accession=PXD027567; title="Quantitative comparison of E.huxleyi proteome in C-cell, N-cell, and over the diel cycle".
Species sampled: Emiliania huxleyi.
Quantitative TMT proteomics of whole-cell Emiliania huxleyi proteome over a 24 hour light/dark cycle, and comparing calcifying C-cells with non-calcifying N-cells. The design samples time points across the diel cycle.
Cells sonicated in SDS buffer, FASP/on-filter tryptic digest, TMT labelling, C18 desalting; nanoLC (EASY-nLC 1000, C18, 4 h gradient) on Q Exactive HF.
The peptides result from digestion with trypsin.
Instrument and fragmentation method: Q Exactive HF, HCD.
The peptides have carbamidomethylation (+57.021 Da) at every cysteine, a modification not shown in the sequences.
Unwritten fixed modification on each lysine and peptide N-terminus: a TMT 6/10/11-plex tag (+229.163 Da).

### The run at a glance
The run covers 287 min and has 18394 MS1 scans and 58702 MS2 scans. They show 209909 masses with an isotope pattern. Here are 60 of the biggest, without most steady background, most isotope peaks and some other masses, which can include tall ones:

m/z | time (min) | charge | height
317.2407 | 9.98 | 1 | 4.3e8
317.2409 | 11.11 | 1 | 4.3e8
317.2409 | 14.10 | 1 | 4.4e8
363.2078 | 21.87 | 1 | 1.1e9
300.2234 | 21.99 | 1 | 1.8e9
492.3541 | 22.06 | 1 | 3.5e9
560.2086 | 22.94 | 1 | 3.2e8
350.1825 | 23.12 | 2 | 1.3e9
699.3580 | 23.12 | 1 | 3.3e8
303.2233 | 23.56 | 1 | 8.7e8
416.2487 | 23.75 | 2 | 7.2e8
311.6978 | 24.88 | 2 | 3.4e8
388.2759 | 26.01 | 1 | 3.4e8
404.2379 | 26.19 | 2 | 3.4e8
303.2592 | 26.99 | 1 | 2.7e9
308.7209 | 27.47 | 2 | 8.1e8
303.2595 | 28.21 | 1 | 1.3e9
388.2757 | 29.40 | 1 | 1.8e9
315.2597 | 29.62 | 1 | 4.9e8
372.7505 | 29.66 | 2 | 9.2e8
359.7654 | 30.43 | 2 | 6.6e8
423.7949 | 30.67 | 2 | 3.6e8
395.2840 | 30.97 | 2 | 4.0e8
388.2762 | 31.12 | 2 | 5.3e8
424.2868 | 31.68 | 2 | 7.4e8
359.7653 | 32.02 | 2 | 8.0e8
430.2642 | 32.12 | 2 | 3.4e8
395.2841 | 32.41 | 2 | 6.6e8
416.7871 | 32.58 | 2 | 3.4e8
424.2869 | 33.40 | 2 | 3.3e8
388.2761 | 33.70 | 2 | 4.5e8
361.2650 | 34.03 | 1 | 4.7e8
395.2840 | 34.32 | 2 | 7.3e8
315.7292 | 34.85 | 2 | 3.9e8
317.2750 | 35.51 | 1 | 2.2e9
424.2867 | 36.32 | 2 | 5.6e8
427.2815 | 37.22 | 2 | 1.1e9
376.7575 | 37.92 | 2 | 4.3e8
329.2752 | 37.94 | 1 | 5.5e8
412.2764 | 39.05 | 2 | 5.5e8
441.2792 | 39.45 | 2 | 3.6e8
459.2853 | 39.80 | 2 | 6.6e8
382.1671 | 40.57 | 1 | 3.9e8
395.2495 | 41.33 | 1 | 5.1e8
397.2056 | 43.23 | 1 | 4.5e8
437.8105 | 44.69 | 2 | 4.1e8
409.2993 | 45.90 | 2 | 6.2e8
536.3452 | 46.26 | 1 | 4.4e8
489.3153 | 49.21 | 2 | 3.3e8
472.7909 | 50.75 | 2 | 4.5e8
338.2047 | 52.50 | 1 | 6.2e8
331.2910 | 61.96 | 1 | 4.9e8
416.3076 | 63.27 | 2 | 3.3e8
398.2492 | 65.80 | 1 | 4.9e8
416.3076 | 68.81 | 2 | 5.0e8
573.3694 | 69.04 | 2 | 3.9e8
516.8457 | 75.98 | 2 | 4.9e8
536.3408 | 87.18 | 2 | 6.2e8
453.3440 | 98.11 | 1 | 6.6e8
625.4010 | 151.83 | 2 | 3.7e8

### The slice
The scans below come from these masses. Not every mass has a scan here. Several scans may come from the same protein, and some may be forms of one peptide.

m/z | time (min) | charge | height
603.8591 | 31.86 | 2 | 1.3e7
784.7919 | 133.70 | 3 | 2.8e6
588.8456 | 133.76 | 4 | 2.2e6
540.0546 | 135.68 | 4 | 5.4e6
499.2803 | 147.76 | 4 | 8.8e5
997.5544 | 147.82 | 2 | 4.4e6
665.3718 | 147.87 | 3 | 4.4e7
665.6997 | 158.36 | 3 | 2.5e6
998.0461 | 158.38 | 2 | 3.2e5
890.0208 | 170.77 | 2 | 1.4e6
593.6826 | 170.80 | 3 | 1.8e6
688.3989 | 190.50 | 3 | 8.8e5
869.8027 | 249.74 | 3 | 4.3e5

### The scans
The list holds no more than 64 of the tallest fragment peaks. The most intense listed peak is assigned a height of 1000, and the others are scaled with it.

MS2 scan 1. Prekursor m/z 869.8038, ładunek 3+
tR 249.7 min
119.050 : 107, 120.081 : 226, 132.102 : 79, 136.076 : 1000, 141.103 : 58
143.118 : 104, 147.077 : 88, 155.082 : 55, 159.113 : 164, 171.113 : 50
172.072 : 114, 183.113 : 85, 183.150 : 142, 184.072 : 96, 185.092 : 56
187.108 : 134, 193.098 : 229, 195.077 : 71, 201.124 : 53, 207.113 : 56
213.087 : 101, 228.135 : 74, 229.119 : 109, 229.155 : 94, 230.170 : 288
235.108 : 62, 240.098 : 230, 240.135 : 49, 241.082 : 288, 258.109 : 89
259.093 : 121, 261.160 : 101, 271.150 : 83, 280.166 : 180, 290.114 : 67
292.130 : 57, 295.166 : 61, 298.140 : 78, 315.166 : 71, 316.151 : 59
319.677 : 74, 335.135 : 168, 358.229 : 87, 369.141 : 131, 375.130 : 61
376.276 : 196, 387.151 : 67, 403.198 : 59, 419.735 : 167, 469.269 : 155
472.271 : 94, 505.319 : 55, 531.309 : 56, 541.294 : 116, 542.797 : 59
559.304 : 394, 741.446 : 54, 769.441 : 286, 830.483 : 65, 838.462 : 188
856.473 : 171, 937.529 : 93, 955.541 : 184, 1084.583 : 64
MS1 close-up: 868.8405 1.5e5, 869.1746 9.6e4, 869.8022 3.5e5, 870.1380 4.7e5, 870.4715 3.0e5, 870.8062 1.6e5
Fragment matches: y1+ at 132.102; Imm-Y at 136.076; tag ion at 230.170; internal YAG at 292.130; y2+ at 295.166; internal SVE-H2O at 298.140; internal SVE at 316.151; internal NGY at 335.135; b1+ at 358.229; internal EEQ-H2O at 369.141; internal EEQ at 387.151; b2+ at 472.271; a3+ at 531.309; b3-H2O+ at 541.294; b3+ at 559.304; a5+ at 741.446; b5+ at 769.441; b6-H2O+ at 838.462; b6+ at 856.473; b7-H2O+ at 937.529; b7+ at 955.541; b8+ at 1084.583
ID: QNSPISVEEQVAIIYAGINGYL
Estimated confidence: 90%

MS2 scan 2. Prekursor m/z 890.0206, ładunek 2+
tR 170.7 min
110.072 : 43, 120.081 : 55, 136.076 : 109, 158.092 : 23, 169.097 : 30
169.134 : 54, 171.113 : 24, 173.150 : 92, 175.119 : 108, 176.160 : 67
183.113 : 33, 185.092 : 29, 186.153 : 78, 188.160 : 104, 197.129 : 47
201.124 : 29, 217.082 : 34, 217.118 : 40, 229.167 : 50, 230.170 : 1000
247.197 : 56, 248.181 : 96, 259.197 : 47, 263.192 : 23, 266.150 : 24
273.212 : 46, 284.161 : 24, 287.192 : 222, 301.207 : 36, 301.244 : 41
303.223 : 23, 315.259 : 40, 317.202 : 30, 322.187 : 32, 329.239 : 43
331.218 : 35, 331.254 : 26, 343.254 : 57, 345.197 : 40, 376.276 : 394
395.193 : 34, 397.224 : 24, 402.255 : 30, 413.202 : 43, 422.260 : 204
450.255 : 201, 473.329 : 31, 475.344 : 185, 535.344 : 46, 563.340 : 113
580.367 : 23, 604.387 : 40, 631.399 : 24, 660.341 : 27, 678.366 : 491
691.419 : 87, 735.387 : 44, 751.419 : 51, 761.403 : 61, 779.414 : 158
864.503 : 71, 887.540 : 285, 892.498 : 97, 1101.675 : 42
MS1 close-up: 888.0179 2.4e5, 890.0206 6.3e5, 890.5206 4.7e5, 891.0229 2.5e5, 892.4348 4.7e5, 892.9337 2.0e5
Fragment matches: Imm-Y at 136.076; internal PV-CO at 169.134; internal PV at 197.129; internal DT at 217.082; tag ion at 230.170; a1+ at 259.197; internal PVS-H2O at 266.150; internal PVS at 284.161; b1+ at 287.192; y1+ at 376.276; internal PVSE at 413.202; a2+ at 422.260; b2+ at 450.255; y2+ at 475.344; a3+ at 535.344; b3+ at 563.340; y3+ at 604.387; b4+ at 678.366; y4+ at 691.419; a5+ at 751.419; b5-H2O+ at 761.403; b5+ at 779.414; a6+ at 864.503; y6+ at 887.540; b6+ at 892.498; y8+ at 1101.675
ID: GYLDTIPVSEVK
Estimated confidence: 99%

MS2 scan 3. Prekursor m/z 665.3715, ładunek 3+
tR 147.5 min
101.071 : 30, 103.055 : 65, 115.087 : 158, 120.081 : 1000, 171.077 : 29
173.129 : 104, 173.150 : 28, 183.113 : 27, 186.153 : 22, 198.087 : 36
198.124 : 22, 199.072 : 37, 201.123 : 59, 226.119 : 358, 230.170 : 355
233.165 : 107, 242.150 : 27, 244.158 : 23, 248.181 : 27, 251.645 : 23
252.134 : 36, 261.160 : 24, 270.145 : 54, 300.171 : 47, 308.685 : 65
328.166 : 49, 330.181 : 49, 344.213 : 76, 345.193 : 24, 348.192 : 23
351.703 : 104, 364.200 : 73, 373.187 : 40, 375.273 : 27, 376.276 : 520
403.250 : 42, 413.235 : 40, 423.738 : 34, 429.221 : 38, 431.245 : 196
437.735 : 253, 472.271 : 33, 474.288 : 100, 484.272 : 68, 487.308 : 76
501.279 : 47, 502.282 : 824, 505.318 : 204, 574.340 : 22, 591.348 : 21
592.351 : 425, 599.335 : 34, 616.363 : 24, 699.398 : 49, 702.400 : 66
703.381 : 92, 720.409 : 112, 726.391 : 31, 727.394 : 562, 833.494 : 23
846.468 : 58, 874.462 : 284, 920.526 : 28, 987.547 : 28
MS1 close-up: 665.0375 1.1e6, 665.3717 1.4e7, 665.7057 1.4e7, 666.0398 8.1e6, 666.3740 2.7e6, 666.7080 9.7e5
Fragment matches: Imm-Q at 101.071; Imm-F at 120.081; internal IS-CO at 173.129; internal IS-H2O at 183.113; internal PQ-CO at 198.124; internal IS at 201.123; internal PQ at 226.119; tag ion at 230.170; internal FI-CO at 233.165; internal IQ at 242.150; y2-H2O++ at 244.158; internal FI at 261.160; internal FIS-H2O at 330.181; b1+ at 344.213; internal FIS at 348.192; y4-H2O++ at 351.703; internal PQF at 373.187; y1+ at 376.276; a2+ at 403.250; b2-H2O+ at 413.235; b2+ at 431.245; a3+ at 474.288; b3-H2O+ at 484.272; y2-H2O+ at 487.308; b3+ at 502.282; y2+ at 505.318; y3-H2O+ at 574.340; y3+ at 592.351; b4+ at 599.335; a5+ at 699.398; y4-H2O+ at 702.400; y4-NH3+ at 703.381; y4+ at 720.409; b5+ at 727.394; y5+ at 833.494; a6+ at 846.468; b6+ at 874.462; y6+ at 920.526; b7+ at 987.547
ID: NSAPQFISSIQSEK
Estimated confidence: 99%

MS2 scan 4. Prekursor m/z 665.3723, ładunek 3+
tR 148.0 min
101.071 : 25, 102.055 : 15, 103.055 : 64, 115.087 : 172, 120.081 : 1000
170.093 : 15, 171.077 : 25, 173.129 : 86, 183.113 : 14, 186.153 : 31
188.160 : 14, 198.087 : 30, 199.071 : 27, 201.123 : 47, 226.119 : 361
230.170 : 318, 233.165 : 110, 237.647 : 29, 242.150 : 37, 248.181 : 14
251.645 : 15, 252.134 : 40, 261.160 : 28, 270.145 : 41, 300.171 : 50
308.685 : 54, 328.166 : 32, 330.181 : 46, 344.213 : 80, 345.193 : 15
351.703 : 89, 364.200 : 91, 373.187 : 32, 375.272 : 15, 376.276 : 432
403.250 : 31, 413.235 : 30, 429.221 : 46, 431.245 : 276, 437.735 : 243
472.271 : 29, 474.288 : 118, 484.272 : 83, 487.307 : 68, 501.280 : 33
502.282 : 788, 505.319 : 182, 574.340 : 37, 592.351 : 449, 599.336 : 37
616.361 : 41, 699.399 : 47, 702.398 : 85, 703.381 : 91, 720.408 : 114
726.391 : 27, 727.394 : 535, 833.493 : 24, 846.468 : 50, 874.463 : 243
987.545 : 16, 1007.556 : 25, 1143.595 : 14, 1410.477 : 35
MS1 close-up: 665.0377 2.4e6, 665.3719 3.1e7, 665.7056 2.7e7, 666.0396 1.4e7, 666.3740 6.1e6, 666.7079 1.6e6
The same precursor as scan 3. The peaks in common include that scan's b5+, b6+, b7+, y1+, y2+, y3+, y4+ and y5+.
Fragment matches: Imm-Q at 101.071; Imm-E at 102.055; Imm-F at 120.081; internal IS-CO at 173.129; internal IS-H2O at 183.113; internal IS at 201.123; internal PQ at 226.119; tag ion at 230.170; internal FI-CO at 233.165; internal IQ at 242.150; internal FI at 261.160; b1+ at 344.213; y4-H2O++ at 351.703; internal PQF at 373.187; y1+ at 376.276; a2+ at 403.250; b2-H2O+ at 413.235; b2+ at 431.245; a3+ at 474.288; b3-H2O+ at 484.272; y2-H2O+ at 487.307; b3+ at 502.282; y2+ at 505.319; y3-H2O+ at 574.340; y3+ at 592.351; b4+ at 599.336; a5+ at 699.399; y4-H2O+ at 702.398; y4-NH3+ at 703.381; y4+ at 720.408; b5+ at 727.394; y5+ at 833.493; a6+ at 846.468; b6+ at 874.463; b7+ at 987.545; y7+ at 1007.556; b9-H2O+ at 1143.595
ID: NSAPQFISSIQSEK
Estimated confidence: 99%

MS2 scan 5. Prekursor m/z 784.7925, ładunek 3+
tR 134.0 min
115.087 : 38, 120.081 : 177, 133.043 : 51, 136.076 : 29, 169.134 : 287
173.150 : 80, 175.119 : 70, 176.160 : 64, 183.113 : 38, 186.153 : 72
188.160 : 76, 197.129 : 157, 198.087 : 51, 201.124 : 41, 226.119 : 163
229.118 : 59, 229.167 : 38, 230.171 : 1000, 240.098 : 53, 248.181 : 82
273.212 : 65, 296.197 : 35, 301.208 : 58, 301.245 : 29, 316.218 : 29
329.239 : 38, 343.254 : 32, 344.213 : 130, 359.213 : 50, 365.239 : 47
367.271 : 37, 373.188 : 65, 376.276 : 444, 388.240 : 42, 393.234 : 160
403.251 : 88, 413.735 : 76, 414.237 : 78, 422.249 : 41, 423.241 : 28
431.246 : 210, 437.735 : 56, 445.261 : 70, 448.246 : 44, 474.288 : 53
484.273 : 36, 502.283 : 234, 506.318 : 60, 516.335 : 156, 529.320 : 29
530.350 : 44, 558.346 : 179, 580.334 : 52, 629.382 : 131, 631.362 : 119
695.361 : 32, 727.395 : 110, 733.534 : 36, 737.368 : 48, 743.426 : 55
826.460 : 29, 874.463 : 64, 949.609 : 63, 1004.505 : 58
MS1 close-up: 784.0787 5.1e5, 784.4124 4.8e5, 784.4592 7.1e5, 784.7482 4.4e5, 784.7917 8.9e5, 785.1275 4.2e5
Fragment matches: Imm-F at 120.081; tag ion at 230.171; a1+ at 316.218; b1+ at 344.213; y2++ at 367.271; internal PQF at 373.188; y1+ at 376.276; a2+ at 403.251; b2+ at 431.246; a3+ at 474.288; b3-H2O+ at 484.273; b3+ at 502.283; b5+ at 727.395; y2+ at 733.534; b6+ at 874.463; y4+ at 949.609
ID: NSAPQFISSIQSEKK picked at isotope +1
Estimated confidence: 99%

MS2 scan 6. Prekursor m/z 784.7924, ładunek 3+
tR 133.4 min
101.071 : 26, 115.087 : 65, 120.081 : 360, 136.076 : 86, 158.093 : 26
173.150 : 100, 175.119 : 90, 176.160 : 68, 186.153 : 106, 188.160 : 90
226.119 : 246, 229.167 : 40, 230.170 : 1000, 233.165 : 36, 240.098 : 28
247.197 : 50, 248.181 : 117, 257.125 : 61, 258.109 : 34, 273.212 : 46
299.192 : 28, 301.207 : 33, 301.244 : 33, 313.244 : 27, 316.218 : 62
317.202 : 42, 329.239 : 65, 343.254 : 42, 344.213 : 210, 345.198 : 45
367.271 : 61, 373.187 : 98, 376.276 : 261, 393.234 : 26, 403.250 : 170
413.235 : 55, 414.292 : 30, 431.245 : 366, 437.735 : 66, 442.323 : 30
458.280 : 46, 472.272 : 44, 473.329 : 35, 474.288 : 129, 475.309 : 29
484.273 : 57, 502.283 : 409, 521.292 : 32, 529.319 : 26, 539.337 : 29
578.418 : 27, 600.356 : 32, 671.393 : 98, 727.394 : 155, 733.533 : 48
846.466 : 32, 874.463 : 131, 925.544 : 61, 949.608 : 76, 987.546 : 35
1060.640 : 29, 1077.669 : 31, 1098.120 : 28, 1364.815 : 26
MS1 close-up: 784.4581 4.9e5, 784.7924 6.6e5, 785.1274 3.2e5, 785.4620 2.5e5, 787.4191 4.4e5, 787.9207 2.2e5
Fragment matches: Imm-Q at 101.071; Imm-F at 120.081; internal PQ at 226.119; tag ion at 230.170; a1+ at 316.218; b1+ at 344.213; y2++ at 367.271; internal PQF at 373.187; y1+ at 376.276; a2+ at 403.250; b2-H2O+ at 413.235; b2+ at 431.245; a3+ at 474.288; y4++ at 475.309; b3-H2O+ at 484.273; b3+ at 502.283; y5++ at 539.337; b5+ at 727.394; y2+ at 733.533; a6+ at 846.466; b6+ at 874.463; y12++ at 925.544; y4+ at 949.608; b7+ at 987.546; y5-NH3+ at 1060.640; y5+ at 1077.669; y8+ at 1364.815
ID: NSAPQFISSIQSEKK picked at isotope +1
Estimated confidence: 99%

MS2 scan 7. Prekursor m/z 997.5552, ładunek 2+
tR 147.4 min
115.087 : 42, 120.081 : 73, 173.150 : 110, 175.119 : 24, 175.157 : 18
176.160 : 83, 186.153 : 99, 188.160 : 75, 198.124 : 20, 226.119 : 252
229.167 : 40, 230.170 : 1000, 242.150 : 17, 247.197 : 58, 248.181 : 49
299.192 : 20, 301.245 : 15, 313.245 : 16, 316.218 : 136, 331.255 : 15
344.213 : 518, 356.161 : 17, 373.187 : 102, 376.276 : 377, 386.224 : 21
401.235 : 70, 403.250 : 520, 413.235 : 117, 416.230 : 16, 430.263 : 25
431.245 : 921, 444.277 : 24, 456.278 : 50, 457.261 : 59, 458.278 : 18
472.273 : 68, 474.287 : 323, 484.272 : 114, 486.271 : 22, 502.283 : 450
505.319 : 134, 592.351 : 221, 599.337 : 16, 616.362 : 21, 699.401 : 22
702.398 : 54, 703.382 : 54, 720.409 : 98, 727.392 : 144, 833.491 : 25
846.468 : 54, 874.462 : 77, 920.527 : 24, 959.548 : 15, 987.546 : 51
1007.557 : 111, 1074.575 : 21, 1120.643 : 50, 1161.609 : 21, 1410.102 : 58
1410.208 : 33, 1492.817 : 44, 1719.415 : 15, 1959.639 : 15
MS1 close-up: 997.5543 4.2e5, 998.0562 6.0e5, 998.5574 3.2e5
Same neutral mass as scan 4, in a different charge state. Recurring here: that scan's b6+, b7+, y1+, y2+, y3+, y4+, y5+ and y7+.
Fragment matches: Imm-F at 120.081; internal PQ-CO at 198.124; internal PQ at 226.119; tag ion at 230.170; internal IQ at 242.150; a1+ at 316.218; b1+ at 344.213; internal PQF at 373.187; y1+ at 376.276; a2+ at 403.250; b2-H2O+ at 413.235; b2+ at 431.245; a3+ at 474.287; b3-H2O+ at 484.272; internal PQFI at 486.271; b3+ at 502.283; y2+ at 505.319; y3+ at 592.351; b4+ at 599.337; a5+ at 699.401; y4-H2O+ at 702.398; y4-NH3+ at 703.382; y4+ at 720.409; b5+ at 727.392; y5+ at 833.491; a6+ at 846.468; b6+ at 874.462; y6+ at 920.527; a7+ at 959.548; b7+ at 987.546; y7+ at 1007.557; b8+ at 1074.575; y8+ at 1120.643; b9+ at 1161.609; y11+ at 1492.817
ID: NSAPQFISSIQSEK
Estimated confidence: 99%

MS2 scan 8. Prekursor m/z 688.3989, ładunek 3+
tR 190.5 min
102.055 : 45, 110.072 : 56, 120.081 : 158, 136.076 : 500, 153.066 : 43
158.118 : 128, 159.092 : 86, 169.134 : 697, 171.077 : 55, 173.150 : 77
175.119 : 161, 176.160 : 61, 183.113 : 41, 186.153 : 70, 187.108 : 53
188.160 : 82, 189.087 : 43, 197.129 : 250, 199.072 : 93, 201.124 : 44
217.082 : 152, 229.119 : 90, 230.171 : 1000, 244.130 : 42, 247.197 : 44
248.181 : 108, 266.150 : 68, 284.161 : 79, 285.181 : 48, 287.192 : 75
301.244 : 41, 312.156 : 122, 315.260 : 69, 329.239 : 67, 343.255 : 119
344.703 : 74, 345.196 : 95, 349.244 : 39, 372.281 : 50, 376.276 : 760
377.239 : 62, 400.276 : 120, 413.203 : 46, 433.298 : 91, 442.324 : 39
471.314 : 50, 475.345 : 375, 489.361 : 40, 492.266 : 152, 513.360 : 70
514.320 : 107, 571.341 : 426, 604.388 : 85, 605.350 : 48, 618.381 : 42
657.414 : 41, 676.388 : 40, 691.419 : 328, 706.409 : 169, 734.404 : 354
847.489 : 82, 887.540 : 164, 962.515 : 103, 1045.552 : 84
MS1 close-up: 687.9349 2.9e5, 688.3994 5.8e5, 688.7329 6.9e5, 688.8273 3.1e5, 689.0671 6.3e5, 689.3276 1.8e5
Against scan 2, this peptide measures about 284.15 Da heavier. The peaks in common include scan 2's b1+, y1+, y2+, y3+, y4+ and y6+. Shifted by that mass: scan 2's b2+ to 734.404 (b5+ here), b3+ to 847.489 (b6+ here), b4+ to 962.515 (b7+ here).
Fragment matches: Imm-E at 102.055; Imm-Y at 136.076; internal PV-CO at 169.134; internal VS at 187.108; internal DT-CO at 189.087; internal PV at 197.129; internal DT-H2O at 199.072; internal LD-CO at 201.124; internal DT at 217.082; internal LD at 229.119; tag ion at 230.171; internal PVS-H2O at 266.150; internal PVS at 284.161; b1+ at 287.192; a2+ at 372.281; y1+ at 376.276; b2+ at 400.276; internal PVSE at 413.203; y2+ at 475.345; b3+ at 514.320; b4+ at 571.341; y3+ at 604.388; y4+ at 691.419; a5+ at 706.409; b5+ at 734.404; b6+ at 847.489; y6+ at 887.540; b7+ at 962.515; b8-H2O+ at 1045.552
ID: GINGYLDTIPVSEVK
Estimated confidence: 99%

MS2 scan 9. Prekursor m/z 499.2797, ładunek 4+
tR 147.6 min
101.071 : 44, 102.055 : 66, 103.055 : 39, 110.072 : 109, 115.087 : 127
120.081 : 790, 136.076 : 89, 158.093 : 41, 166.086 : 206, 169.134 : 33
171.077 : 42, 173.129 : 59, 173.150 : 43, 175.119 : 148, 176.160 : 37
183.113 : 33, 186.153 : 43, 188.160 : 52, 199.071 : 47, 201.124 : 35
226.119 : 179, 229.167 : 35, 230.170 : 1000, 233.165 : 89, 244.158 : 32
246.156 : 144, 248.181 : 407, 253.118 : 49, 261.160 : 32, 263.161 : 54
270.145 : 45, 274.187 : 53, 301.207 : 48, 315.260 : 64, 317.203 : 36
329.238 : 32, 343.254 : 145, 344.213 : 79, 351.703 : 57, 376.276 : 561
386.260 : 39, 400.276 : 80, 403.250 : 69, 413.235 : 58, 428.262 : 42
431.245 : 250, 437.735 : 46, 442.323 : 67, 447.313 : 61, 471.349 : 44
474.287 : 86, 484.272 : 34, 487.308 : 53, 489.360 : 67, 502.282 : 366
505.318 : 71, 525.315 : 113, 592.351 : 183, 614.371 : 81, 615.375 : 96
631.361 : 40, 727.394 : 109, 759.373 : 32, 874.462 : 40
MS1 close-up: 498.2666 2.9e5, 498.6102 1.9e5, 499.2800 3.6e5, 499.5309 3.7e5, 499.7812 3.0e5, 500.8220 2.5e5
Same neutral mass as scan 3, in a different charge state and at about the same time. The peaks in common include scan 3's b1+, b2+, b3+, b5+, b6+, y1+, y2+ and y3+.
Fragment matches: Imm-Q at 101.071; Imm-E at 102.055; Imm-F at 120.081; tag ion at 230.170; y2-H2O++ at 244.158; b1+ at 344.213; y4-H2O++ at 351.703; y1+ at 376.276; a2+ at 403.250; b2-H2O+ at 413.235; b2+ at 431.245; a3+ at 474.287; b3-H2O+ at 484.272; y2-H2O+ at 487.308; b3+ at 502.282; y2+ at 505.318; y3+ at 592.351; b5+ at 727.394; b6+ at 874.462
ID: NSAPQFISSIQSEK
Estimated confidence: 99%

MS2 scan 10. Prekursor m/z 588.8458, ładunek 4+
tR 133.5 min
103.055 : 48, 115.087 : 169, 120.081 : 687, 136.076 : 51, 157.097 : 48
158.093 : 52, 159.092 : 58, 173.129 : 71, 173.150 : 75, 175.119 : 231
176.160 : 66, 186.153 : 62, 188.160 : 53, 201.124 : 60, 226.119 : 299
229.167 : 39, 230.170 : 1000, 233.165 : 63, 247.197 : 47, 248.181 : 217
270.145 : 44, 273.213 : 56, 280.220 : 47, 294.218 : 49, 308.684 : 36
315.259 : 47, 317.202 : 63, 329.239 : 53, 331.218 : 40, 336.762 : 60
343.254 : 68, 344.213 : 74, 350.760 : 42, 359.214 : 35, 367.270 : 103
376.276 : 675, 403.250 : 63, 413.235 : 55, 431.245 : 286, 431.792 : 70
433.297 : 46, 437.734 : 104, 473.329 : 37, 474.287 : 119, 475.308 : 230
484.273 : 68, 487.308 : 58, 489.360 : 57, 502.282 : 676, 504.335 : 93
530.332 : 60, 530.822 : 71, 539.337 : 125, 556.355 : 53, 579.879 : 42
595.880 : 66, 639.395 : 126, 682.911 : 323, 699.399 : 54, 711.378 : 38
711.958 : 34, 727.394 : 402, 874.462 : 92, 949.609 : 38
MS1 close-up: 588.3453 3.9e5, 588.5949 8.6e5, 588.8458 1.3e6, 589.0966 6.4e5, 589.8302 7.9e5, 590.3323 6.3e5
Fragment matches: Imm-F at 120.081; internal IS-CO at 173.129; internal IS at 201.124; internal PQ at 226.119; tag ion at 230.170; b1+ at 344.213; y2++ at 367.270; y1+ at 376.276; a2+ at 403.250; b2-H2O+ at 413.235; b2+ at 431.245; y3++ at 431.792; a3+ at 474.287; y4++ at 475.308; b3-H2O+ at 484.273; internal EK at 487.308; b3+ at 502.282; y5-H2O++ at 530.332; y5-NH3++ at 530.822; y5++ at 539.337; y6++ at 595.880; y7++ at 639.395; y8++ at 682.911; a5+ at 699.399; b5+ at 727.394; b6+ at 874.462; y4+ at 949.609
ID: NSAPQFISSIQSEKK picked at isotope +1
Estimated confidence: 99%

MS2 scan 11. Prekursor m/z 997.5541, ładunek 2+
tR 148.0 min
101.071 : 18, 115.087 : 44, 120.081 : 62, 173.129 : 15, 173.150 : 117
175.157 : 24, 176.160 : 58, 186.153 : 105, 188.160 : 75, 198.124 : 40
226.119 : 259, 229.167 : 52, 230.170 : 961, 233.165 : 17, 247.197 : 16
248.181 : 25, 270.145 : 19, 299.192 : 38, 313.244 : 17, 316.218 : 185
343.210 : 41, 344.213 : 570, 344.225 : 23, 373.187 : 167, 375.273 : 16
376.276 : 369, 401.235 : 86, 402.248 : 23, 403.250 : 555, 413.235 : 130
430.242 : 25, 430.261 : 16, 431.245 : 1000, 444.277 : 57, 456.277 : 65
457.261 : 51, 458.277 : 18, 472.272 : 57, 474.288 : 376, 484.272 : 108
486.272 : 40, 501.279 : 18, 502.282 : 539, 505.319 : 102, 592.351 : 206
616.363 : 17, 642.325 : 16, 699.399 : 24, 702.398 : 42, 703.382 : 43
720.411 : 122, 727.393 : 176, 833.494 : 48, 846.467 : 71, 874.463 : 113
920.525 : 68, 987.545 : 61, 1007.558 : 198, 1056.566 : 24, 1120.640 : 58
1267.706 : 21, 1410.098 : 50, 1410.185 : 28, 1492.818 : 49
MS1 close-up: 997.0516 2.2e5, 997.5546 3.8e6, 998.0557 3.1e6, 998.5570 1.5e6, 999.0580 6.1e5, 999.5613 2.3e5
Same neutral mass as scan 3, in a different charge state and at about the same time. Recurring here: that scan's b6+, b7+, y1+, y2+, y3+, y4+, y5+ and y6+.
Fragment matches: Imm-Q at 101.071; Imm-F at 120.081; internal PQ-CO at 198.124; internal PQ at 226.119; tag ion at 230.170; a1+ at 316.218; b1+ at 344.213; internal PQF at 373.187; y1+ at 376.276; a2+ at 403.250; b2-H2O+ at 413.235; b2+ at 431.245; a3+ at 474.288; b3-H2O+ at 484.272; internal PQFI at 486.272; b3+ at 502.282; y2+ at 505.319; y3+ at 592.351; a5+ at 699.399; y4-H2O+ at 702.398; y4-NH3+ at 703.382; y4+ at 720.411; b5+ at 727.393; y5+ at 833.494; a6+ at 846.467; b6+ at 874.463; y6+ at 920.525; b7+ at 987.545; y7+ at 1007.558; b8-H2O+ at 1056.566; y8+ at 1120.640; y9+ at 1267.706; y11+ at 1492.818
ID: NSAPQFISSIQSEK
Estimated confidence: 99%

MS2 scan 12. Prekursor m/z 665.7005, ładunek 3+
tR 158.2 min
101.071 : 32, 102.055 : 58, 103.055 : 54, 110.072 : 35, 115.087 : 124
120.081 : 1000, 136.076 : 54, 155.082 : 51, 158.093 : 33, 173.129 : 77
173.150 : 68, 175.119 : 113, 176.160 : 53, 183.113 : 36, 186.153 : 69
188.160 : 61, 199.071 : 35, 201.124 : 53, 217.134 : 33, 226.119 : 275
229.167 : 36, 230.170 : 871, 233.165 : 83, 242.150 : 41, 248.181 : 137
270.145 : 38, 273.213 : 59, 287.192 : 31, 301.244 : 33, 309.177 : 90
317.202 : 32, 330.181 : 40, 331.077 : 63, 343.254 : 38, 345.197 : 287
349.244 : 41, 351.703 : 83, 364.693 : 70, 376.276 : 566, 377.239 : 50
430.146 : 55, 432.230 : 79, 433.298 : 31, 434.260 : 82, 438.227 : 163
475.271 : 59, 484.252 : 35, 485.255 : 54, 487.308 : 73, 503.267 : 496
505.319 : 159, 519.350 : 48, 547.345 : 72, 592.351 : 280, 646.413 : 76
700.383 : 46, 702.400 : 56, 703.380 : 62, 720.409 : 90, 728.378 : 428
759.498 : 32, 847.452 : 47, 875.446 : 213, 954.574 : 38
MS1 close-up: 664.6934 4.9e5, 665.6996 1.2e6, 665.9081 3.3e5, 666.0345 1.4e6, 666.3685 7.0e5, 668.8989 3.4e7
Against scan 7, this peptide measures about 0.98 Da heavier. Shared peaks include scan 7's y1+, y2+, y3+ and y4+. Moved by the same mass: scan 7's b1+ to 345.197, b2+ to 432.230, b3+ to 503.267, b5+ to 728.378, b6+ to 875.446.
Fragment matches: Imm-Q at 101.071; Imm-E at 102.055; Imm-F at 120.081; internal IS-CO at 173.129; internal IS-H2O at 183.113; internal IS at 201.124; internal PQ at 226.119; tag ion at 230.170; internal IQ at 242.150; a1+ at 317.202; b1+ at 345.197; y4-H2O++ at 351.703; y1+ at 376.276; b2+ at 432.230; a3+ at 475.271; b3-H2O+ at 485.255; y2-H2O+ at 487.308; b3+ at 503.267; y2+ at 505.319; y3+ at 592.351; a5+ at 700.383; y4-H2O+ at 702.400; y4-NH3+ at 703.380; y4+ at 720.409; b5+ at 728.378; a6+ at 847.452; b6+ at 875.446
ID: N[+0.9840]SAPQFISSIQSEK
Estimated confidence: 99%

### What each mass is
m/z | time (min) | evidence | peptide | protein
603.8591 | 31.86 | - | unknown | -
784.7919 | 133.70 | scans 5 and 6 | NSAPQFISSIQSEKK picked at isotope +1 | atpA
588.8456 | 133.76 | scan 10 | NSAPQFISSIQSEKK picked at isotope +1 | atpA
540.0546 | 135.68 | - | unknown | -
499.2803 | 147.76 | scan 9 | NSAPQFISSIQSEK | atpA
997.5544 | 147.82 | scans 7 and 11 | NSAPQFISSIQSEK | atpA
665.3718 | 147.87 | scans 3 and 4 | NSAPQFISSIQSEK | atpA
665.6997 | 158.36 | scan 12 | N[+0.9840]SAPQFISSIQSEK | atpA
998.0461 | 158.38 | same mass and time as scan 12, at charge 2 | N[+0.9840]SAPQFISSIQSEK | atpA
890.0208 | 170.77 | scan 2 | GYLDTIPVSEVK | atpA
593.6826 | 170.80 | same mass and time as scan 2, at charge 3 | GYLDTIPVSEVK | atpA
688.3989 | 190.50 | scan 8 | GINGYLDTIPVSEVK | atpA
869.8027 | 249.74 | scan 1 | QNSPISVEEQVAIIYAGINGYL | atpA

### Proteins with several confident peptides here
- Scans 1, 2, 3, 4, 5, 6, 7, 8, 9, 10, 11 and 12: 5 peptides of ATP synthase subunit alpha, chloroplastic (atpA, Q4G397). These scans cover residues 425-455 and 467-481 of its 499 residues.